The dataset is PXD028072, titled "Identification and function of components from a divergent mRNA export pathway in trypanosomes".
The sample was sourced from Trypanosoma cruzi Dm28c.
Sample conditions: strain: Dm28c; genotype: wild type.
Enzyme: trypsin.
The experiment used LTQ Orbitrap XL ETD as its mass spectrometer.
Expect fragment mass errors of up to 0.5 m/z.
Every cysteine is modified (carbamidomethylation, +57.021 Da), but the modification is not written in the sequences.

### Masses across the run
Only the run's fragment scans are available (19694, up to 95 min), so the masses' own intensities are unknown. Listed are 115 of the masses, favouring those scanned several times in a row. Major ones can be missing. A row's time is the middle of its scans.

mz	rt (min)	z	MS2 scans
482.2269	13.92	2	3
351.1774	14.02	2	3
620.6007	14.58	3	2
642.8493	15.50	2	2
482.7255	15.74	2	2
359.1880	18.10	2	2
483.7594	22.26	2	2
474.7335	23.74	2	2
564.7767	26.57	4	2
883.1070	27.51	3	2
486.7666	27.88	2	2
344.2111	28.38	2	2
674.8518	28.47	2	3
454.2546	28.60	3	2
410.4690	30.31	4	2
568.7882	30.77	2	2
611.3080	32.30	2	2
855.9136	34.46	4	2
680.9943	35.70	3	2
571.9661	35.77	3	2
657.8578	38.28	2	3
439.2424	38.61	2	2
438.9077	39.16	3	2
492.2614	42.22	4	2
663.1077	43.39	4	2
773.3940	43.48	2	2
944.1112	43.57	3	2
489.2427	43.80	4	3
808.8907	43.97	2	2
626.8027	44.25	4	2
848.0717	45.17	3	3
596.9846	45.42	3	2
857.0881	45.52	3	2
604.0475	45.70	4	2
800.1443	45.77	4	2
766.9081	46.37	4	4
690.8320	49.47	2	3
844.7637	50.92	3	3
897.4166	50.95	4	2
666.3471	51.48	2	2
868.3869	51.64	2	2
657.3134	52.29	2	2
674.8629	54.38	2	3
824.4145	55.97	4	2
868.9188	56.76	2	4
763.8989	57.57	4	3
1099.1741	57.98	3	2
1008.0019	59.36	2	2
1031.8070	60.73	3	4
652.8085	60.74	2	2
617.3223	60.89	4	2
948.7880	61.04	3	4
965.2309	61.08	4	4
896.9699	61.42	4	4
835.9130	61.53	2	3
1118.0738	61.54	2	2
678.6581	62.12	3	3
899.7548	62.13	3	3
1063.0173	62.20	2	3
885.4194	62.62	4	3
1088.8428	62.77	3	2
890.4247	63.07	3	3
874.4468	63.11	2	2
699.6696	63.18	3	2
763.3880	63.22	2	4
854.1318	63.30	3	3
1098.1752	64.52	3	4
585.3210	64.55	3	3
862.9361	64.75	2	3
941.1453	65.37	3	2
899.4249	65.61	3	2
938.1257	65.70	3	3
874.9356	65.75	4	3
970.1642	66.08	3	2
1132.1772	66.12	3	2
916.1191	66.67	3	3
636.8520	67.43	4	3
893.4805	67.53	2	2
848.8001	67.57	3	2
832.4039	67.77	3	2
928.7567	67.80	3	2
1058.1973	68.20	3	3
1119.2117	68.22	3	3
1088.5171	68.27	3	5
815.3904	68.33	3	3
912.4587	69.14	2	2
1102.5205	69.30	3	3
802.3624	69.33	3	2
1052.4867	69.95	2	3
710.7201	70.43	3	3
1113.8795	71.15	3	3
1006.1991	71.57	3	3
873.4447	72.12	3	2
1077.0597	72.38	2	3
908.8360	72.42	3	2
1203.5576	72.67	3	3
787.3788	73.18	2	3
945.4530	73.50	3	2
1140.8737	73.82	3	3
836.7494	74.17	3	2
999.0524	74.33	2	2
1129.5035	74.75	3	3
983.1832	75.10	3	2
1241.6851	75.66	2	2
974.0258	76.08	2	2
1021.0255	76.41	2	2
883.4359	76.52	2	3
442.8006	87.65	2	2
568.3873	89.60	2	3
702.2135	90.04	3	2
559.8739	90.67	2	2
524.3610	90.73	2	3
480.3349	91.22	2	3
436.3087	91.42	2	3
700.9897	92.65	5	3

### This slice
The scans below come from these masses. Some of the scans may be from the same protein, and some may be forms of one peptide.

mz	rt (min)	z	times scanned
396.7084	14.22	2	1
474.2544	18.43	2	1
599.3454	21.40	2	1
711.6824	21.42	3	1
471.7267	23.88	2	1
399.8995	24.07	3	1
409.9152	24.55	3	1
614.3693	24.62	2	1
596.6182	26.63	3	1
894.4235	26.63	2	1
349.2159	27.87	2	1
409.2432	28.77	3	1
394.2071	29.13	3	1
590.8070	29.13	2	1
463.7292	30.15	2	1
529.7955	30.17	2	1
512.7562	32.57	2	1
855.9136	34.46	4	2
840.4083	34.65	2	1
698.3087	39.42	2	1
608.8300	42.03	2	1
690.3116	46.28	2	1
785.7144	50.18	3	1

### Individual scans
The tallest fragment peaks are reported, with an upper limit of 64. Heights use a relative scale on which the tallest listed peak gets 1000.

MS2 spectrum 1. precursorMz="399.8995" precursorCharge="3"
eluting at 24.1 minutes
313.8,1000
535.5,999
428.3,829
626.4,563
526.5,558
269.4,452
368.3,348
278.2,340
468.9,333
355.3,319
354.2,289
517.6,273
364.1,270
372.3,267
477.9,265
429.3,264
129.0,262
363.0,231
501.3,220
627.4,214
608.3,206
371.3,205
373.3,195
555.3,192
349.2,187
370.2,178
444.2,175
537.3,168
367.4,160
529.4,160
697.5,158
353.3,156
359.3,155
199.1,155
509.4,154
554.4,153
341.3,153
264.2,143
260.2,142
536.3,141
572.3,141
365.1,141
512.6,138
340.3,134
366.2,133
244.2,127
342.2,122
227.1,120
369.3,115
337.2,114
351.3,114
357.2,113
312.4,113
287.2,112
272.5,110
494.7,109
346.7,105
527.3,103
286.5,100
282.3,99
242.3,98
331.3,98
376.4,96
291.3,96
Peak annotations:
mz,ion
260.2,y2 +LK
331.3,y3 +A
428.3,y4 +P
529.4,y5 +T
626.4,y6 +P
697.5,y7 +A
349.2,y7^2
477.9,y9^2 +EK
535.5,y10^2 +D
244.2,b2 +KD
501.3,b4 +EK
572.3,b5 +A
526.5,b10^2
355.3,b3-18
313.8,y6^2 or b9^3
429.3,y4 isotope
627.4,y6 isotope
Possible sequences:
1. KDEKAPTPALK (prob. 0.99)

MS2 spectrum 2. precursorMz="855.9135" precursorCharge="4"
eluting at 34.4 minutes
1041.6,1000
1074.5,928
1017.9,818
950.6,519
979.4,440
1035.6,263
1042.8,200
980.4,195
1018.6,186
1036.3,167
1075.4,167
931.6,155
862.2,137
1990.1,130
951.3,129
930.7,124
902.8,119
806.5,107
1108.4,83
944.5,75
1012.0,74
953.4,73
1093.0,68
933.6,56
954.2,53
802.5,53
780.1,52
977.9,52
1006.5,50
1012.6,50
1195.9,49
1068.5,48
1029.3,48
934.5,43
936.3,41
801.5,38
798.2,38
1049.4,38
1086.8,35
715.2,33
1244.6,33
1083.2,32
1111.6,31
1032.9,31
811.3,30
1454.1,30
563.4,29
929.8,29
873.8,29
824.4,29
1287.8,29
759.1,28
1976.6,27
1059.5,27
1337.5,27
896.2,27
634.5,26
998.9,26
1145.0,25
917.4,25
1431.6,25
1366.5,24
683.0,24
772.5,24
Peak annotations:
mz,ion
563.4,y5
634.5,y6 +A
862.2,y8 +NN
933.6,y9 +A
780.1,y15^2
950.6,y28^3
979.4,y29^3 +S
1017.9,y30^3 +D
1041.6,y31^3 +A
1074.5,y32^3 +V
1244.6,b25^2
1337.5,b27^2 +AN
1036.3,b21-17^2
934.5,y9 isotope
Possible sequences:
1. VTVADSGSSNTTNLASKNDKPETAVANNAASEEK (prob. 0.90)

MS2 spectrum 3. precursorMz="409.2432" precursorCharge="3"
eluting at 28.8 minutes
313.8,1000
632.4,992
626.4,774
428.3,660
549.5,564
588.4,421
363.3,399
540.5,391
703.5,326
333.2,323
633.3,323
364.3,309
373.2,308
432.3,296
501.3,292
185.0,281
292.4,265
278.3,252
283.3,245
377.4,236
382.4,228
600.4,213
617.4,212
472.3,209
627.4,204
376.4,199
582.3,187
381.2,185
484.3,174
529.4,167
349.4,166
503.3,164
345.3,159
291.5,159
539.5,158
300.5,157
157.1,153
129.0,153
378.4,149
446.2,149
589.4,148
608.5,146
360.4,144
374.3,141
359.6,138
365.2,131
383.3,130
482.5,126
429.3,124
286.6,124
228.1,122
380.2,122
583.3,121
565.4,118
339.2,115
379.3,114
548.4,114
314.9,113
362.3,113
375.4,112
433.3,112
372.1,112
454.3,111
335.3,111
Peak annotations:
mz,ion
428.3,y4
529.4,y5 +T
626.4,y6 +P
313.8,y6^2
363.3,y7^2 +V
549.5,y10^2 +DEK
373.2,b3 +KDE
501.3,b4 +K
600.4,b5 +V
349.4,b6^2 +P
540.5,b10^2
429.3,y4 isotope
627.4,y6 isotope
Possible sequences:
1. KDEKVPTPALK (prob. 0.99)

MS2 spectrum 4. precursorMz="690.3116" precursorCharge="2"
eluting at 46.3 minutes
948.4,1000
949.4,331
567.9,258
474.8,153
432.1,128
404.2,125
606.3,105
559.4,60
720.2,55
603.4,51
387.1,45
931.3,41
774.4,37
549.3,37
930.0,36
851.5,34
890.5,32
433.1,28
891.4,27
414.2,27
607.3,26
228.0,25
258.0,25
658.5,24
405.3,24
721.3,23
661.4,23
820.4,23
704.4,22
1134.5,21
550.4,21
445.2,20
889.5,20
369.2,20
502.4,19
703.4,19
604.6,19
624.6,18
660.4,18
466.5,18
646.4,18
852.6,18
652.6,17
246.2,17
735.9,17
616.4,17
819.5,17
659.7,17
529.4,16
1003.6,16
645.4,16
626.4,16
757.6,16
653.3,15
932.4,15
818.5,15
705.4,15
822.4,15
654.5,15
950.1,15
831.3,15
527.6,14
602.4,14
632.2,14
Peak annotations:
mz,ion
549.3,y5
606.3,y6 +G
720.2,y7 +N
851.5,y8 +M
948.4,y9 +P
474.8,y9^2
1134.5,y10 +W
567.9,y10^2
603.4,y11^2 +A
432.1,b4
774.4,b7 +PMN
931.3,y9-17
228.0,b3-18
414.2,b4-18
404.2,a4
433.1,b4 isotope
607.3,y6 isotope
721.3,y7 isotope
852.6,y8 isotope
932.4,y9-17 isotope
949.4,y9 isotope
Possible sequences:
1. SSAWPMNGPYGGR (prob. 0.99)

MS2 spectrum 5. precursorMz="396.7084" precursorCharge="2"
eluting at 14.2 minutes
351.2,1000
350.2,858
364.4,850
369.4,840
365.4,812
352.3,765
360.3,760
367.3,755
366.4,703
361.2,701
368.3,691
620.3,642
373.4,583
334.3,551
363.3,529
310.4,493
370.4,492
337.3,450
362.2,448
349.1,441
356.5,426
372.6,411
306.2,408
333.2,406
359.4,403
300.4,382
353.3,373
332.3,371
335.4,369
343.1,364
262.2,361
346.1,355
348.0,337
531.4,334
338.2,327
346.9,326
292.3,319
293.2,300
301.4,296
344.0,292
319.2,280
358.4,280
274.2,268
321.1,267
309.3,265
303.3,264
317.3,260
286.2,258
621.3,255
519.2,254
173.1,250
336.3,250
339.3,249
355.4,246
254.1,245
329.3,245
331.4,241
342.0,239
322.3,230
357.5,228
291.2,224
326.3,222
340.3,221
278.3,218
Peak annotations:
mz,ion
262.2,y2 +DK
519.2,y4 +KE
620.3,y5 +T
173.1,b2 +TA
274.2,b3 +T
531.4,b5 +KE
621.3,y5 isotope
Possible sequences:
1. TATKEDK (prob. 0.85)

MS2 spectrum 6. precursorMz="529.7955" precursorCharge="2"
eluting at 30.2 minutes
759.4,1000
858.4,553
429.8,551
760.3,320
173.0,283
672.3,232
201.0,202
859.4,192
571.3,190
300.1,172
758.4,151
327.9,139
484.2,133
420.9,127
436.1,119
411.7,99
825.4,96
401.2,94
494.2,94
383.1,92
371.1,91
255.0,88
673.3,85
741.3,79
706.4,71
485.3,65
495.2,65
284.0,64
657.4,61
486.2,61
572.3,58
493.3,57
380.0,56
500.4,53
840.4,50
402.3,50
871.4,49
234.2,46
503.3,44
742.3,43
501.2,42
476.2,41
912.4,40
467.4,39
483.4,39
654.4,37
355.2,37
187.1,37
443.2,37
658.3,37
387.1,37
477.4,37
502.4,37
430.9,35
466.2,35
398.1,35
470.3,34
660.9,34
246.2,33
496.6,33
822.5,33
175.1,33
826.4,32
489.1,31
Peak annotations:
mz,ion
234.2,y2 +SK
371.1,y3 +H
484.2,y4 +L
571.3,y5 +S
672.3,y6 +T
759.4,y7 +S
858.4,y8 +V
429.8,y8^2
201.0,b2 +SL
300.1,b3 +V
387.1,b4 +S
825.4,b8
912.4,b9 +S
466.2,y4-18
327.9,y6-18^2
741.3,y7-18
840.4,y8-18
420.9,y8-18^2
470.3,b5-18
173.0,a2
572.3,y5 isotope
673.3,y6 isotope
760.3,y7 isotope
826.4,b8 isotope
859.4,y8 isotope
Possible sequences:
1. SLVSTSLHSK (prob. 0.99)

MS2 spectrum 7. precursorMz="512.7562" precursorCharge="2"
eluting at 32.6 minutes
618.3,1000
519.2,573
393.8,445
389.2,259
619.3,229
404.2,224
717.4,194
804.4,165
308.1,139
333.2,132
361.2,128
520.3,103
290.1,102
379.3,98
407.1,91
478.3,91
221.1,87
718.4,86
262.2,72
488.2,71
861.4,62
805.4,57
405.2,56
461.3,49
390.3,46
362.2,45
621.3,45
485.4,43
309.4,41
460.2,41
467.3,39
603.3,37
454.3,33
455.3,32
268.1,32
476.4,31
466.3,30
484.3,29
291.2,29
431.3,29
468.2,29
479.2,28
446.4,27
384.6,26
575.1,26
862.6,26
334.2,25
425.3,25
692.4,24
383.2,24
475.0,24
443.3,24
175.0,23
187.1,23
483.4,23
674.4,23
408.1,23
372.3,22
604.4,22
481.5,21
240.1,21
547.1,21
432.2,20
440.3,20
Peak annotations:
mz,ion
175.0,y1 +R
262.2,y2 +S
333.2,y3 +A
404.2,y4 +A
519.2,y5 +D
618.3,y6 +V
717.4,y7 +V
804.4,y8 +S
861.4,y9 +G
221.1,b2 +YG
308.1,b3 +S
407.1,b4 +V
621.3,b6 +VD
692.4,b7 +A
393.8,y8-18^2
290.1,b3-18
389.2,b4-18
488.2,b5-18
603.3,b6-18
379.3,a4
478.3,a5
390.3,b4-18 isotope
405.2,y4 isotope
408.1,b4 isotope
520.3,y5 isotope
619.3,y6 isotope
718.4,y7 isotope
805.4,y8 isotope
862.6,y9 isotope
Possible sequences:
1. YGSVVDAASR (prob. 0.99)

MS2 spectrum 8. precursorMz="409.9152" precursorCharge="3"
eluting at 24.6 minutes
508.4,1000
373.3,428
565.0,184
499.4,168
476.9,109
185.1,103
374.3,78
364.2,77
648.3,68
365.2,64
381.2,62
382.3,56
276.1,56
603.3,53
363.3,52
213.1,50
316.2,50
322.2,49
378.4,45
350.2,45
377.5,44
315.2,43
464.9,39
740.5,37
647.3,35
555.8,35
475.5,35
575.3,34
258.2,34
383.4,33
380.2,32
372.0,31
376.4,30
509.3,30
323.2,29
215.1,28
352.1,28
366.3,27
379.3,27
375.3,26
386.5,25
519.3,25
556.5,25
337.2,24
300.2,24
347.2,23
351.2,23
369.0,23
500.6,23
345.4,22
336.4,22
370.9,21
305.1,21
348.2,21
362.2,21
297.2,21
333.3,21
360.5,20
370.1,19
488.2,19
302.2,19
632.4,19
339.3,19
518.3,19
Peak annotations:
mz,ion
276.1,y2 +EK
519.3,y4 +KD
647.3,y5 +K
508.4,y9^2
565.0,y10^2 +I
213.1,b2 +VI
300.2,b3 +S
476.9,b9^2
373.3,y3-18
499.4,y9-18^2
185.1,a2
374.3,y3-18 isotope
Possible sequences:
1. VISPALKKDEK (prob. 0.99)

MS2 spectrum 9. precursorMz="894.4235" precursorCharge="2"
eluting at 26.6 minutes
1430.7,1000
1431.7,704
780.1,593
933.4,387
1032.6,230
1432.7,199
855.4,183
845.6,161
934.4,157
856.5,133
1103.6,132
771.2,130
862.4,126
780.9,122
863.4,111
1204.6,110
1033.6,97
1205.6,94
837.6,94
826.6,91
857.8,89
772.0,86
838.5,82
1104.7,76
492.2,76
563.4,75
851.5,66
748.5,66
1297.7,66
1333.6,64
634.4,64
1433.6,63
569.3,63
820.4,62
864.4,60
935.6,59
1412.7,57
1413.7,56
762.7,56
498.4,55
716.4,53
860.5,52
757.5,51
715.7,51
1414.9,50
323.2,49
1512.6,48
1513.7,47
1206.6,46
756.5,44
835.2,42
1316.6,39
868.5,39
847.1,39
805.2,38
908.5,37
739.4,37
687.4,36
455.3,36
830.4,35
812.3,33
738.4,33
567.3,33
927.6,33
Against scan 2, the neutral mass is about 1632.79 Da lighter. Recurring here: that scan's y5, y6, y8, y9 and y15^2.
Peak annotations:
mz,ion
492.2,y4
563.4,y5 +A
634.4,y6 +A
748.5,y7 +N
862.4,y8 +N
933.4,y9 +A
1032.6,y10 +V
1103.6,y11 +A
1204.6,y12 +T
1333.6,y13 +E
1430.7,y14 +P
780.1,y15^2 +K
837.6,y16^2 +D
455.3,b4
756.5,b7 +ETA
855.4,b8 +V
1512.6,b15
1316.6,y13-17
1412.7,y14-18
567.3,b5-17
738.4,b7-18
739.4,b7-17
908.5,b9-18
934.4,y9 isotope
1033.6,y10 isotope
1104.7,y11 isotope
1205.6,y12 isotope
1431.7,y14 isotope
1513.7,b15 isotope
Possible sequences:
1. NDKPETAVANNAASEEK (prob. 0.99)

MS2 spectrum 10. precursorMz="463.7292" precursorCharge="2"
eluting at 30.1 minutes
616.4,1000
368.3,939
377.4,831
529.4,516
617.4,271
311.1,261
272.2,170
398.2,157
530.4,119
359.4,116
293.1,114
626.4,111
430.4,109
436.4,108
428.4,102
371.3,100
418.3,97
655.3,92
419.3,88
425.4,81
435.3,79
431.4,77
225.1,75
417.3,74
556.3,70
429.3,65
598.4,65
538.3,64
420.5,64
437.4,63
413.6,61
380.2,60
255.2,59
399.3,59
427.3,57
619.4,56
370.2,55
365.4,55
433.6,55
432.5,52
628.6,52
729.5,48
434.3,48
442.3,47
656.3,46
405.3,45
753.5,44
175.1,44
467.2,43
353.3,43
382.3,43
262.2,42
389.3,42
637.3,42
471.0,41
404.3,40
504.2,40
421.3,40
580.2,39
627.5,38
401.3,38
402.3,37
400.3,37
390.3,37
Peak annotations:
mz,ion
175.1,y1 +R
272.2,y2 +P
371.3,y3 +V
442.3,y4 +A
529.4,y5 +S
616.4,y6 +S
753.5,y7 +H
377.4,y7^2
311.1,b2 +[Acetyl]-MH
398.2,b3 +S
556.3,b5 +SA
655.3,b6 +V
255.2,y2-17
353.3,y3-18
425.4,y4-17
598.4,y6-18
293.1,b2-18
380.2,b3-18
467.2,b4-18
538.3,b5-18
637.3,b6-18
370.2,a3
399.3,b3 isotope
530.4,y5 isotope
617.4,y6 isotope
656.3,b6 isotope
Possible sequences:
1. [Acetyl]-MHSSAVPR (prob. 0.99)

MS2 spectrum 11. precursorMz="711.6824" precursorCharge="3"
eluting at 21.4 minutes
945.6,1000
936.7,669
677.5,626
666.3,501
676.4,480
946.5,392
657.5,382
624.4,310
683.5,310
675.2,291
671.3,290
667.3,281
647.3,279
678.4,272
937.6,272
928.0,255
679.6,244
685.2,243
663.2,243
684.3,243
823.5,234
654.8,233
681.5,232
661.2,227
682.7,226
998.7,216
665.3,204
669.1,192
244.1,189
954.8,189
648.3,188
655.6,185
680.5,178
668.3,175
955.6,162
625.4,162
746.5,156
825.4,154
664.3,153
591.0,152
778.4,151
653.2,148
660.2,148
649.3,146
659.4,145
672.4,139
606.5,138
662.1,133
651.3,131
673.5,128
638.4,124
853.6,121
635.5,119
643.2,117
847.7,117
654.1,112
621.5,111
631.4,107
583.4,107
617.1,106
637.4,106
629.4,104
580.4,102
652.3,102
Peak annotations:
mz,ion
244.1,y2 +PK
624.4,y6
823.5,y8 +KA
591.0,y11^2 +NNE
654.8,y12^2 +K
998.7,y18^2
666.3,y18^3
825.4,b7
847.7,b15^2
945.6,b17^2 +PV
936.7,b17-18^2
625.4,y6 isotope
Possible sequences:
1. HSNNNEEKNNEKAPSPVPK (prob. 0.90)

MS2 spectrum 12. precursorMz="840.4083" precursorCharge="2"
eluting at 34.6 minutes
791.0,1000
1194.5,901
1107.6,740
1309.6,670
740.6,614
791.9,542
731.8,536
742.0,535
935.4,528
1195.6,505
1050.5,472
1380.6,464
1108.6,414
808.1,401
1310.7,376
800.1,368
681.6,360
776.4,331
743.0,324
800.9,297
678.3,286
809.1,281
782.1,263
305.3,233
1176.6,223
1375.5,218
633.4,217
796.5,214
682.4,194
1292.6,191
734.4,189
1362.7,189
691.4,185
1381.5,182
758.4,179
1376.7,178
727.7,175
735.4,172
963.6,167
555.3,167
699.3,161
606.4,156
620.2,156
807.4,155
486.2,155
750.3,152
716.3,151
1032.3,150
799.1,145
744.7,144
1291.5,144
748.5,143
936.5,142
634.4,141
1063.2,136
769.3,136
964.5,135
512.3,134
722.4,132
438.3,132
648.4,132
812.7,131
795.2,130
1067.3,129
Peak annotations:
mz,ion
305.3,y3 +ASK
633.4,y6 +TNL
734.4,y7 +T
935.4,y9 +SN
1050.5,y10 +S[Formyl]
1107.6,y11 +G
1194.5,y12 +S
1309.6,y13 +D
1380.6,y14 +A
740.6,y15^2 +V
791.0,y16^2 +T
486.2,b5
1375.5,b14
1176.6,y12-18
1291.5,y13-18
1292.6,y13-17
555.3,b6-18
936.5,y9 isotope
1108.6,y11 isotope
1195.6,y12 isotope
1310.7,y13 isotope
1376.7,b14 isotope
1381.5,y14 isotope
Possible sequences:
1. VTVADSGS[Formyl]SNTTNLASK (prob. 0.45)
2. VTVADSGSS[Formyl]NTTNLASK (prob. 0.40)

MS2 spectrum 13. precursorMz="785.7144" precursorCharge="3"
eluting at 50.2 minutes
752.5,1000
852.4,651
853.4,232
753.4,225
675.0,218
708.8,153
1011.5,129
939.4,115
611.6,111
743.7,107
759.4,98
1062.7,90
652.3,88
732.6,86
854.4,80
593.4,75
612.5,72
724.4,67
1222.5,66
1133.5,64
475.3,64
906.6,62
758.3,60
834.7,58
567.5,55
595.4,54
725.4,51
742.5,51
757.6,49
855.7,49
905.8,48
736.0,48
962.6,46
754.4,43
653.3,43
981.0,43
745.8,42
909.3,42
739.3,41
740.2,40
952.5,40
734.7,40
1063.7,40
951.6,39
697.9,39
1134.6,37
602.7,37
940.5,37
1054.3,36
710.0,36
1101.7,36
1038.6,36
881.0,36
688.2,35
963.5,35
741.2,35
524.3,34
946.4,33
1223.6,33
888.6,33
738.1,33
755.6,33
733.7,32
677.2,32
Peak annotations:
mz,ion
595.4,y5
652.3,y6 +G
939.4,y9 +SAE
1222.5,y11 +PW
611.6,y11^2
593.4,b7
724.4,b8 +M
1133.5,b12
708.8,b14^2 +PW
981.0,b20^2
752.5,y14^2 or b15^2
852.4,y8 or b9
1062.7,b21^2 or y21-18^2
653.3,y6 isotope
940.5,y9 isotope
1134.6,b12 isotope
1223.6,y11 isotope
Possible sequences:
1. RGPPGAGMQPPSPWSAEGSLYGR (prob. 0.99)

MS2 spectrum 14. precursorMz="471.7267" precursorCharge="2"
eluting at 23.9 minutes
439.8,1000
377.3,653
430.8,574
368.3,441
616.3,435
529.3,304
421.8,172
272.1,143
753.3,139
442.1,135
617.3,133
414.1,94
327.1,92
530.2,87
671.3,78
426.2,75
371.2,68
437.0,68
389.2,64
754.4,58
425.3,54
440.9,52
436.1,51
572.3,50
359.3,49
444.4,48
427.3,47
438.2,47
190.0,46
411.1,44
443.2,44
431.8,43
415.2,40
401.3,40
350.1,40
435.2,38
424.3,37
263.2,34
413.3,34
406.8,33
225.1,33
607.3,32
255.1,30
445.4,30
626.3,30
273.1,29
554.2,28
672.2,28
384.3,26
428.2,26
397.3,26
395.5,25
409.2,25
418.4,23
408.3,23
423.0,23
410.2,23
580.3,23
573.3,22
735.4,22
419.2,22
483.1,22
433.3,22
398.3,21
Against scan 10, this peptide measures about 16.00 Da heavier. Recurring here: scan 10's y2, y3, y4, y5, y6, y7 and y7^2. Moved by the same mass: that scan's b2 to 327.1, b3 to 414.1, b6 to 671.3.
Peak annotations:
mz,ion
272.1,y2 +PR
371.2,y3 +V
442.1,y4 +A
529.3,y5 +S
616.3,y6 +S
753.3,y7 +H
377.3,y7^2
190.0,b1 +[Acetyl]-M[Oxidation]
327.1,b2 +H
414.1,b3 +S
671.3,b6 +SAV
255.1,y2-17
735.4,y7-18
368.3,y7-18^2
483.1,b4-18
554.2,b5-18
443.2,y4 isotope
530.2,y5 isotope
617.3,y6 isotope
672.2,b6 isotope
754.4,y7 isotope
Possible sequences:
1. [Acetyl]-M[Oxidation]HSSAVPR (prob. 0.99)

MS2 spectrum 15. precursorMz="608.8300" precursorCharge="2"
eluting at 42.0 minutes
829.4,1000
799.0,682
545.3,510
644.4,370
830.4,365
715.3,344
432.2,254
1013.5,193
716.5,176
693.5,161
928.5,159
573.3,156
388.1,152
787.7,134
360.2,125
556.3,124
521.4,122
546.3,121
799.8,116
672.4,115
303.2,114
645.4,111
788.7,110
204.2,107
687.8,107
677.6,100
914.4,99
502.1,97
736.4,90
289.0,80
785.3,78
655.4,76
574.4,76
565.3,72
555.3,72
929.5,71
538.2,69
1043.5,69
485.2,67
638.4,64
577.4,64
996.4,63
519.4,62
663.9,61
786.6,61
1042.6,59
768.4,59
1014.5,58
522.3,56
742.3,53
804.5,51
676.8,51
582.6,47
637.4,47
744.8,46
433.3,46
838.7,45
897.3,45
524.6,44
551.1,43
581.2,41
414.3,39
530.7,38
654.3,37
Peak annotations:
mz,ion
204.2,y2 +GK
303.2,y3 +V
432.2,y4 +E
545.3,y5 +L
644.4,y6 +V
715.3,y7 +A
829.4,y8 +N
928.5,y9 +V
565.3,y11^2 +SN
289.0,b3 +SSN
388.1,b4 +V
502.1,b5 +N
573.3,b6 +A
672.4,b7 +V
785.3,b8 +L
914.4,b9 +E
1013.5,b10 +V
414.3,y4-18
485.2,b5-17
555.3,b6-18
654.3,b7-18
655.4,b7-17
768.4,b8-17
897.3,b9-17
996.4,b10-17
360.2,a4
556.3,b6-17 or y11-18^2
433.3,y4 isotope
546.3,y5 isotope
574.4,b6 isotope
645.4,y6 isotope
830.4,y8 isotope
929.5,y9 isotope
1014.5,b10 isotope
Possible sequences:
1. SSNVNAVLEVGK (prob. 0.99)

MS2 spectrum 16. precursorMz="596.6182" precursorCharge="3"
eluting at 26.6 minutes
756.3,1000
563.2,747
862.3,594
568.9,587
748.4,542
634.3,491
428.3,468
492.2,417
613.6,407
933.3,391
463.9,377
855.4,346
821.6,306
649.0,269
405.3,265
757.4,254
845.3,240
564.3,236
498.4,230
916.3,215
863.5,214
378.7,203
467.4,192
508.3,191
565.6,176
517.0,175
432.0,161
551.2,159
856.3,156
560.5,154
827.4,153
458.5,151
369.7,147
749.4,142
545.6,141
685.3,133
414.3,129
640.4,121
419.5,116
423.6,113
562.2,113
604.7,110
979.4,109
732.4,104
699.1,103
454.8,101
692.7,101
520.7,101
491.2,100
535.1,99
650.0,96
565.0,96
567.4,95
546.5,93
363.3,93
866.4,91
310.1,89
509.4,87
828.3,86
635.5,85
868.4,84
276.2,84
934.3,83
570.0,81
Same neutral mass as scan 9, at another charge and at about the same time. Shared peaks include that scan's b7, b8, y4, y5, y6, y7, y8 and y9.
Peak annotations:
mz,ion
276.2,y2 +EK
405.3,y3 +E
492.2,y4 +S
563.2,y5 +A
634.3,y6 +A
748.4,y7 +N
862.3,y8 +N
432.0,y8^2
933.3,y9 +A
467.4,y9^2
517.0,y10^2 +V
685.3,b6
756.3,b7 +A
378.7,b7^2
855.4,b8 +V
428.3,b8^2
463.9,b9^2 +A
613.6,b12^2 +NNA
649.0,b13^2 +A
821.6,b16^2 +SEE
454.8,b9-18^2
568.9,b11-18^2
564.3,y5 isotope
635.5,y6 isotope
749.4,y7 isotope
757.4,b7 isotope
856.3,b8 isotope
863.5,y8 isotope
934.3,y9 isotope
Possible sequences:
1. NDKPETAVANNAASEEK (prob. 0.99)

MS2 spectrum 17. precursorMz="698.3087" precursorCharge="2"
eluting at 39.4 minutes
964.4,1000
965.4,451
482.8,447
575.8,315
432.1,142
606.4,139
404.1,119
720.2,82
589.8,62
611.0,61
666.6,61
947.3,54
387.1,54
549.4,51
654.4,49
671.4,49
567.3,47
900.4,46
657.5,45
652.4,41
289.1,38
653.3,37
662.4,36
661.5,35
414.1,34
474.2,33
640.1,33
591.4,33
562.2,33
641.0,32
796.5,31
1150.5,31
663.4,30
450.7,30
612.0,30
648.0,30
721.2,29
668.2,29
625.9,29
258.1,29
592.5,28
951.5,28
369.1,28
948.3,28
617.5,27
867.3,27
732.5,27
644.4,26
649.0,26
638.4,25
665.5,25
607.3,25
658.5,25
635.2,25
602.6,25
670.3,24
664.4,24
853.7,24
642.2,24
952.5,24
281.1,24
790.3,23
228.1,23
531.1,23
Compared with scan 4, this peptide measures about 15.99 Da heavier. The peaks in common include that scan's b4, y5, y6 and y7. Shifted by that mass, divided by the ion's charge: that scan's b7 to 790.3, y8 to 867.3, y9 to 964.4, y9^2 to 482.8, y10 to 1150.5.
Peak annotations:
mz,ion
289.1,y3 +GGR
549.4,y5 +PY
606.4,y6 +G
720.2,y7 +N
867.3,y8 +M[Oxidation]
964.4,y9 +P
482.8,y9^2
1150.5,y10 +W
575.8,y10^2
432.1,b4
790.3,b7 +PM[Oxidation]N
947.3,y9-17
228.1,b3-18
414.1,b4-18
404.1,a4
607.3,y6 isotope
721.2,y7 isotope
948.3,y9-17 isotope
965.4,y9 isotope
Possible sequences:
1. SSAWPM[Oxidation]NGPYGGR (prob. 0.99)

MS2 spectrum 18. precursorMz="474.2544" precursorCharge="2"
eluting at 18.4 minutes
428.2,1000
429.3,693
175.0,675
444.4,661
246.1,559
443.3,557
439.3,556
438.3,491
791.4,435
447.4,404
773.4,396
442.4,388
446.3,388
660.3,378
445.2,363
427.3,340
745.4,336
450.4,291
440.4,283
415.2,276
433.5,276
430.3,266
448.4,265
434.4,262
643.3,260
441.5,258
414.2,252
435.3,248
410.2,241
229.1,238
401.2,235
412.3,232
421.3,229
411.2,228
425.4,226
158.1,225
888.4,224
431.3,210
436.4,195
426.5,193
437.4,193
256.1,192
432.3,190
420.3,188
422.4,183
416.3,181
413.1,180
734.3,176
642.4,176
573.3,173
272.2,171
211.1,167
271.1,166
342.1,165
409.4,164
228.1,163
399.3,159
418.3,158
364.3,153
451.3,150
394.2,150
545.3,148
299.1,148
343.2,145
Peak annotations:
mz,ion
175.0,y1 +R
432.3,y4 +GSL
734.3,y7 +SNT
791.4,y8 +G
415.2,b4
573.3,b6 +TG
660.3,b7 +S
773.4,b8 +L
158.1,y1-17
271.1,y2-17
414.2,y4-18
642.4,b7-18
643.3,b7-17
545.3,a6
Possible sequences:
1. RGSNTGSLR (prob. 0.95)

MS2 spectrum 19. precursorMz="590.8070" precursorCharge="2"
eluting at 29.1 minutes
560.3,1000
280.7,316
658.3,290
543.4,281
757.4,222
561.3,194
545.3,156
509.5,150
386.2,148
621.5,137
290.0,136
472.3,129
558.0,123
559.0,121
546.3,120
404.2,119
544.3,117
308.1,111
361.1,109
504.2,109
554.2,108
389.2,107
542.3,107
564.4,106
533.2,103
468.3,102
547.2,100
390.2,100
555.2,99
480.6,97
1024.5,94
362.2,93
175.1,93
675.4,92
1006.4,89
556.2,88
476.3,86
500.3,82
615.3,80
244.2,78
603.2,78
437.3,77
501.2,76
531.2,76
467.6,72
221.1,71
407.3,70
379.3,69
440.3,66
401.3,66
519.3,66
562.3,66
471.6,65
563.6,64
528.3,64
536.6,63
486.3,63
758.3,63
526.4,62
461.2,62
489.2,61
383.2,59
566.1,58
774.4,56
Relative to scan 7, this peptide measures about 156.10 Da heavier. Recurring here: scan 7's b2, b3, b4, b6 and y1. Shifted by that mass: scan 7's y3 to 489.2 (y4 here), y4 to 560.3 (y5 here), y5 to 675.4 (y6 here), y6 to 774.4 (y7 here).
Peak annotations:
mz,ion
175.1,y1 +R
489.2,y4 +ASR
560.3,y5 +A
280.7,y5^2
675.4,y6 +D
774.4,y7 +V
437.3,y8^2 +V
509.5,y10^2 +GS
221.1,b2 +YG
308.1,b3 +S
407.3,b4 +V
621.5,b6 +VD
1006.4,b10
401.3,y3-17
542.3,y5-18
543.4,y5-17
658.3,y6-17
757.4,y7-17
290.0,b3-18
389.2,b4-18
603.2,b6-18
379.3,a4
544.3,y5-17 isotope
561.3,y5 isotope
758.3,y7-17 isotope
Possible sequences:
1. YGSVVDAASRR (prob. 0.99)

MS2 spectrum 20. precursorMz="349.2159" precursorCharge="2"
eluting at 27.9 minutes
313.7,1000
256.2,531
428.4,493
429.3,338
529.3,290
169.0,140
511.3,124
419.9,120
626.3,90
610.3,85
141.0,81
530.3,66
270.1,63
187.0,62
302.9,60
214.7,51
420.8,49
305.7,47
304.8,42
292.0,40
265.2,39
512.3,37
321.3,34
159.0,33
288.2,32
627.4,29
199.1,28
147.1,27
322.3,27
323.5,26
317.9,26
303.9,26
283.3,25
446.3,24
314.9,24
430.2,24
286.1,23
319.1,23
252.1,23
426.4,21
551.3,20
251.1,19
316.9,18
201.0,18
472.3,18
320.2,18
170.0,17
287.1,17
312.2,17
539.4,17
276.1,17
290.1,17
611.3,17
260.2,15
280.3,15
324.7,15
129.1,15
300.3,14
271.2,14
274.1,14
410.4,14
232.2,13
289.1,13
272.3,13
Compared with scan 1, this peptide measures about 500.26 Da lighter. Recurring here: scan 1's y4, y5 and y6.
Peak annotations:
mz,ion
147.1,y1 +K
428.4,y4 +PAL
529.3,y5 +T
626.3,y6 +P
313.7,y6^2
169.0,b2 +AP
270.1,b3 +T
551.3,b6 +PAL
511.3,y5-18
256.2,y5-18^2
252.1,b3-18
141.0,a2
530.3,y5 isotope
627.4,y6 isotope
Possible sequences:
1. APTPALK (prob. 0.70)

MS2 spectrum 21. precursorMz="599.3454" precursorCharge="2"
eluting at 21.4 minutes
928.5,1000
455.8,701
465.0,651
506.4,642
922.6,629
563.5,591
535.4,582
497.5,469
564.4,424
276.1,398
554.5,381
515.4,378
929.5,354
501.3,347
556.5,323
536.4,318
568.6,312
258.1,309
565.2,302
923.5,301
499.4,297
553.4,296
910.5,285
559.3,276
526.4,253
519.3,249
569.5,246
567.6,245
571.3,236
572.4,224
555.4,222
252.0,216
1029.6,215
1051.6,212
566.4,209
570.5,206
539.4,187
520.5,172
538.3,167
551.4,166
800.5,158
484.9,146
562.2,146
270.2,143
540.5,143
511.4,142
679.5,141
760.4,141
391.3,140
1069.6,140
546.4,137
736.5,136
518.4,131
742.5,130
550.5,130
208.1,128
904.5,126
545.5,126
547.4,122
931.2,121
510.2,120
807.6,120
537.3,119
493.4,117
Peak annotations:
mz,ion
276.1,y2 +EK
391.3,y3 +D
519.3,y4 +K
760.4,y6 +LK
928.5,y8 +PA
465.0,y8^2
1029.6,y9 +T
515.4,y9^2
270.2,b3 +APT
551.4,b6 +PAL
679.5,b7 +K
807.6,b8 +K
922.6,b9 +D
1051.6,b10 +E
742.5,y6-18
910.5,y8-18
252.0,b3-18
904.5,b9-18
923.5,b9 isotope
929.5,y8 isotope
Possible sequences:
1. APTPALKKDEK (prob. 0.99)

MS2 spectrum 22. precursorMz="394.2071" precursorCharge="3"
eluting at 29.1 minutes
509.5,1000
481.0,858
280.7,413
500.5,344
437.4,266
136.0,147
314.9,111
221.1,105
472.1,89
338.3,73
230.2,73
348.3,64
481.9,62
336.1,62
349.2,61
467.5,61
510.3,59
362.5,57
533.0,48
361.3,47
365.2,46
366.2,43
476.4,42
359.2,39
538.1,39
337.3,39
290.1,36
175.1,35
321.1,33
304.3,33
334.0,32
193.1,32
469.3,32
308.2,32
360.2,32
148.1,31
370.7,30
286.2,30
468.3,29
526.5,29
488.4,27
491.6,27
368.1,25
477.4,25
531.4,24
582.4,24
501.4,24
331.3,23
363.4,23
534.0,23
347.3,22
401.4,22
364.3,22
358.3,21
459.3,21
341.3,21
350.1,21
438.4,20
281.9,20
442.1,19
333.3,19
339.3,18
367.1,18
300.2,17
The same neutral mass as scan 19, in a different charge state and at about the same time. Recurring here: that scan's b2, b3, y1, y5^2, y8^2 and y10^2.
Peak annotations:
mz,ion
175.1,y1 +R
331.3,y2 +R
280.7,y5^2 +AAS
437.4,y8^2 +VVD
481.0,y9^2 +S
509.5,y10^2 +G
221.1,b2 +YG
308.2,b3 +S
314.9,y9-18^3
500.5,y10-18^2
136.0,Imm-Y
Possible sequences:
1. YGSVVDAASRR (prob. 0.95)

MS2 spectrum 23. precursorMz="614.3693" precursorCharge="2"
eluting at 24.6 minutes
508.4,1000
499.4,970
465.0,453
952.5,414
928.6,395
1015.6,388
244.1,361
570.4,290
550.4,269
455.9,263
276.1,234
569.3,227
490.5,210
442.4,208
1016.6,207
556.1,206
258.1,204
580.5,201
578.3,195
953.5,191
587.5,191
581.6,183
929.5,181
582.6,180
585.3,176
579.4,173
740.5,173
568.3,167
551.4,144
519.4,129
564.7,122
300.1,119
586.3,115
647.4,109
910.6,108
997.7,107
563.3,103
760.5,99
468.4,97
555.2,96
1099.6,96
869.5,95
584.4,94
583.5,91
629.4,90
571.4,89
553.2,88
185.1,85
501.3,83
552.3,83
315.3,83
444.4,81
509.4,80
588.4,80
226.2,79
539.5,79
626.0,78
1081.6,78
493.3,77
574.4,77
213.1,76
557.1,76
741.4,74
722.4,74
Same neutral mass as scan 8, in a different charge state and at about the same time. Recurring here: scan 8's b2, b3, y2, y4, y5 and y9^2.
Peak annotations:
mz,ion
276.1,y2 +EK
519.4,y4 +KD
647.4,y5 +K
760.5,y6 +L
928.6,y8 +PA
465.0,y8^2
1015.6,y9 +S
508.4,y9^2
213.1,b2 +VI
300.1,b3 +S
468.4,b5 +PA
952.5,b9
1081.6,b10 +E
258.1,y2-18
501.3,y4-18
499.4,y9-18^2
563.3,b6-18
185.1,a2
929.5,y8 isotope
953.5,b9 isotope
1016.6,y9 isotope
Possible sequences:
1. VISPALKKDEK (prob. 0.99)

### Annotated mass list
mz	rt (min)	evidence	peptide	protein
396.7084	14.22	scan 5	TATKEDK	Present in the outer mitochondrial membrane proteome 22 (A0A2V2VUD0)
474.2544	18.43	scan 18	RGSNTGSLR	Present in the outer mitochondrial membrane proteome 22 (A0A2V2VUD0)
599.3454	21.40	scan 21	APTPALKKDEK	Present in the outer mitochondrial membrane proteome 22 (A0A2V2VUD0)
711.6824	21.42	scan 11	HSNNNEEKNNEKAPSPVPK	Present in the outer mitochondrial membrane proteome 22 (A0A2V2VUD0)
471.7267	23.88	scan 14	[Acetyl]-M[Oxidation]HSSAVPR	Present in the outer mitochondrial membrane proteome 22 (A0A2V2VUD0)
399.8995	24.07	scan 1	KDEKAPTPALK	Present in the outer mitochondrial membrane proteome 22 (A0A2V2VUD0)
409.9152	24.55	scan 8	VISPALKKDEK	Present in the outer mitochondrial membrane proteome 22 (A0A2V2VUD0)
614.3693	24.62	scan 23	VISPALKKDEK	Present in the outer mitochondrial membrane proteome 22 (A0A2V2VUD0)
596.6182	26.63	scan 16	NDKPETAVANNAASEEK	Present in the outer mitochondrial membrane proteome 22 (A0A2V2VUD0)
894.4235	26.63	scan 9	NDKPETAVANNAASEEK	Present in the outer mitochondrial membrane proteome 22 (A0A2V2VUD0)
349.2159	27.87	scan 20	APTPALK (uncertain)	Present in the outer mitochondrial membrane proteome 22 (A0A2V2VUD0), if the peptide is right
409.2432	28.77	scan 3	KDEKVPTPALK	Present in the outer mitochondrial membrane proteome 22 (A0A2V2VUD0)
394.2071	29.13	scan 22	YGSVVDAASRR	Present in the outer mitochondrial membrane proteome 22 (A0A2V2VUD0)
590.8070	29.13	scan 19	YGSVVDAASRR	Present in the outer mitochondrial membrane proteome 22 (A0A2V2VUD0)
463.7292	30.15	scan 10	[Acetyl]-MHSSAVPR	Present in the outer mitochondrial membrane proteome 22 (A0A2V2VUD0)
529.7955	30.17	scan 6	SLVSTSLHSK	Present in the outer mitochondrial membrane proteome 22 (A0A2V2VUD0)
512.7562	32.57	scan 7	YGSVVDAASR	Present in the outer mitochondrial membrane proteome 22 (A0A2V2VUD0)
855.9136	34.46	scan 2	VTVADSGSSNTTNLASKNDKPETAVANNAASEEK	Present in the outer mitochondrial membrane proteome 22 (A0A2V2VUD0)
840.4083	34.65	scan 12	VTVADSGS[Formyl]SNTTNLASK (site uncertain)	Present in the outer mitochondrial membrane proteome 22 (A0A2V2VUD0)
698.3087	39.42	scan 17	SSAWPM[Oxidation]NGPYGGR	Present in the outer mitochondrial membrane proteome 22 (A0A2V2VUD0)
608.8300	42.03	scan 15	SSNVNAVLEVGK	a variant or close relative of Present in the outer mitochondrial membrane proteome 22 (A0A2V2VUD0)
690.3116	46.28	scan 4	SSAWPMNGPYGGR	Present in the outer mitochondrial membrane proteome 22 (A0A2V2VUD0)
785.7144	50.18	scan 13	RGPPGAGMQPPSPWSAEGSLYGR	Present in the outer mitochondrial membrane proteome 22 (A0A2V2VUD0)

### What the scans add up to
- Scans 1, 2, 3, 4, 5, 6, 7, 8, 9, 10, 11, 12, 13, 14, 15, 16, 17, 18, 19, 21, 22 and 23: 17 peptides of Present in the outer mitochondrial membrane proteome 22 (C4B63_9g383, A0A2V2VUD0) or of its close relatives. Scan 20 may belong here too.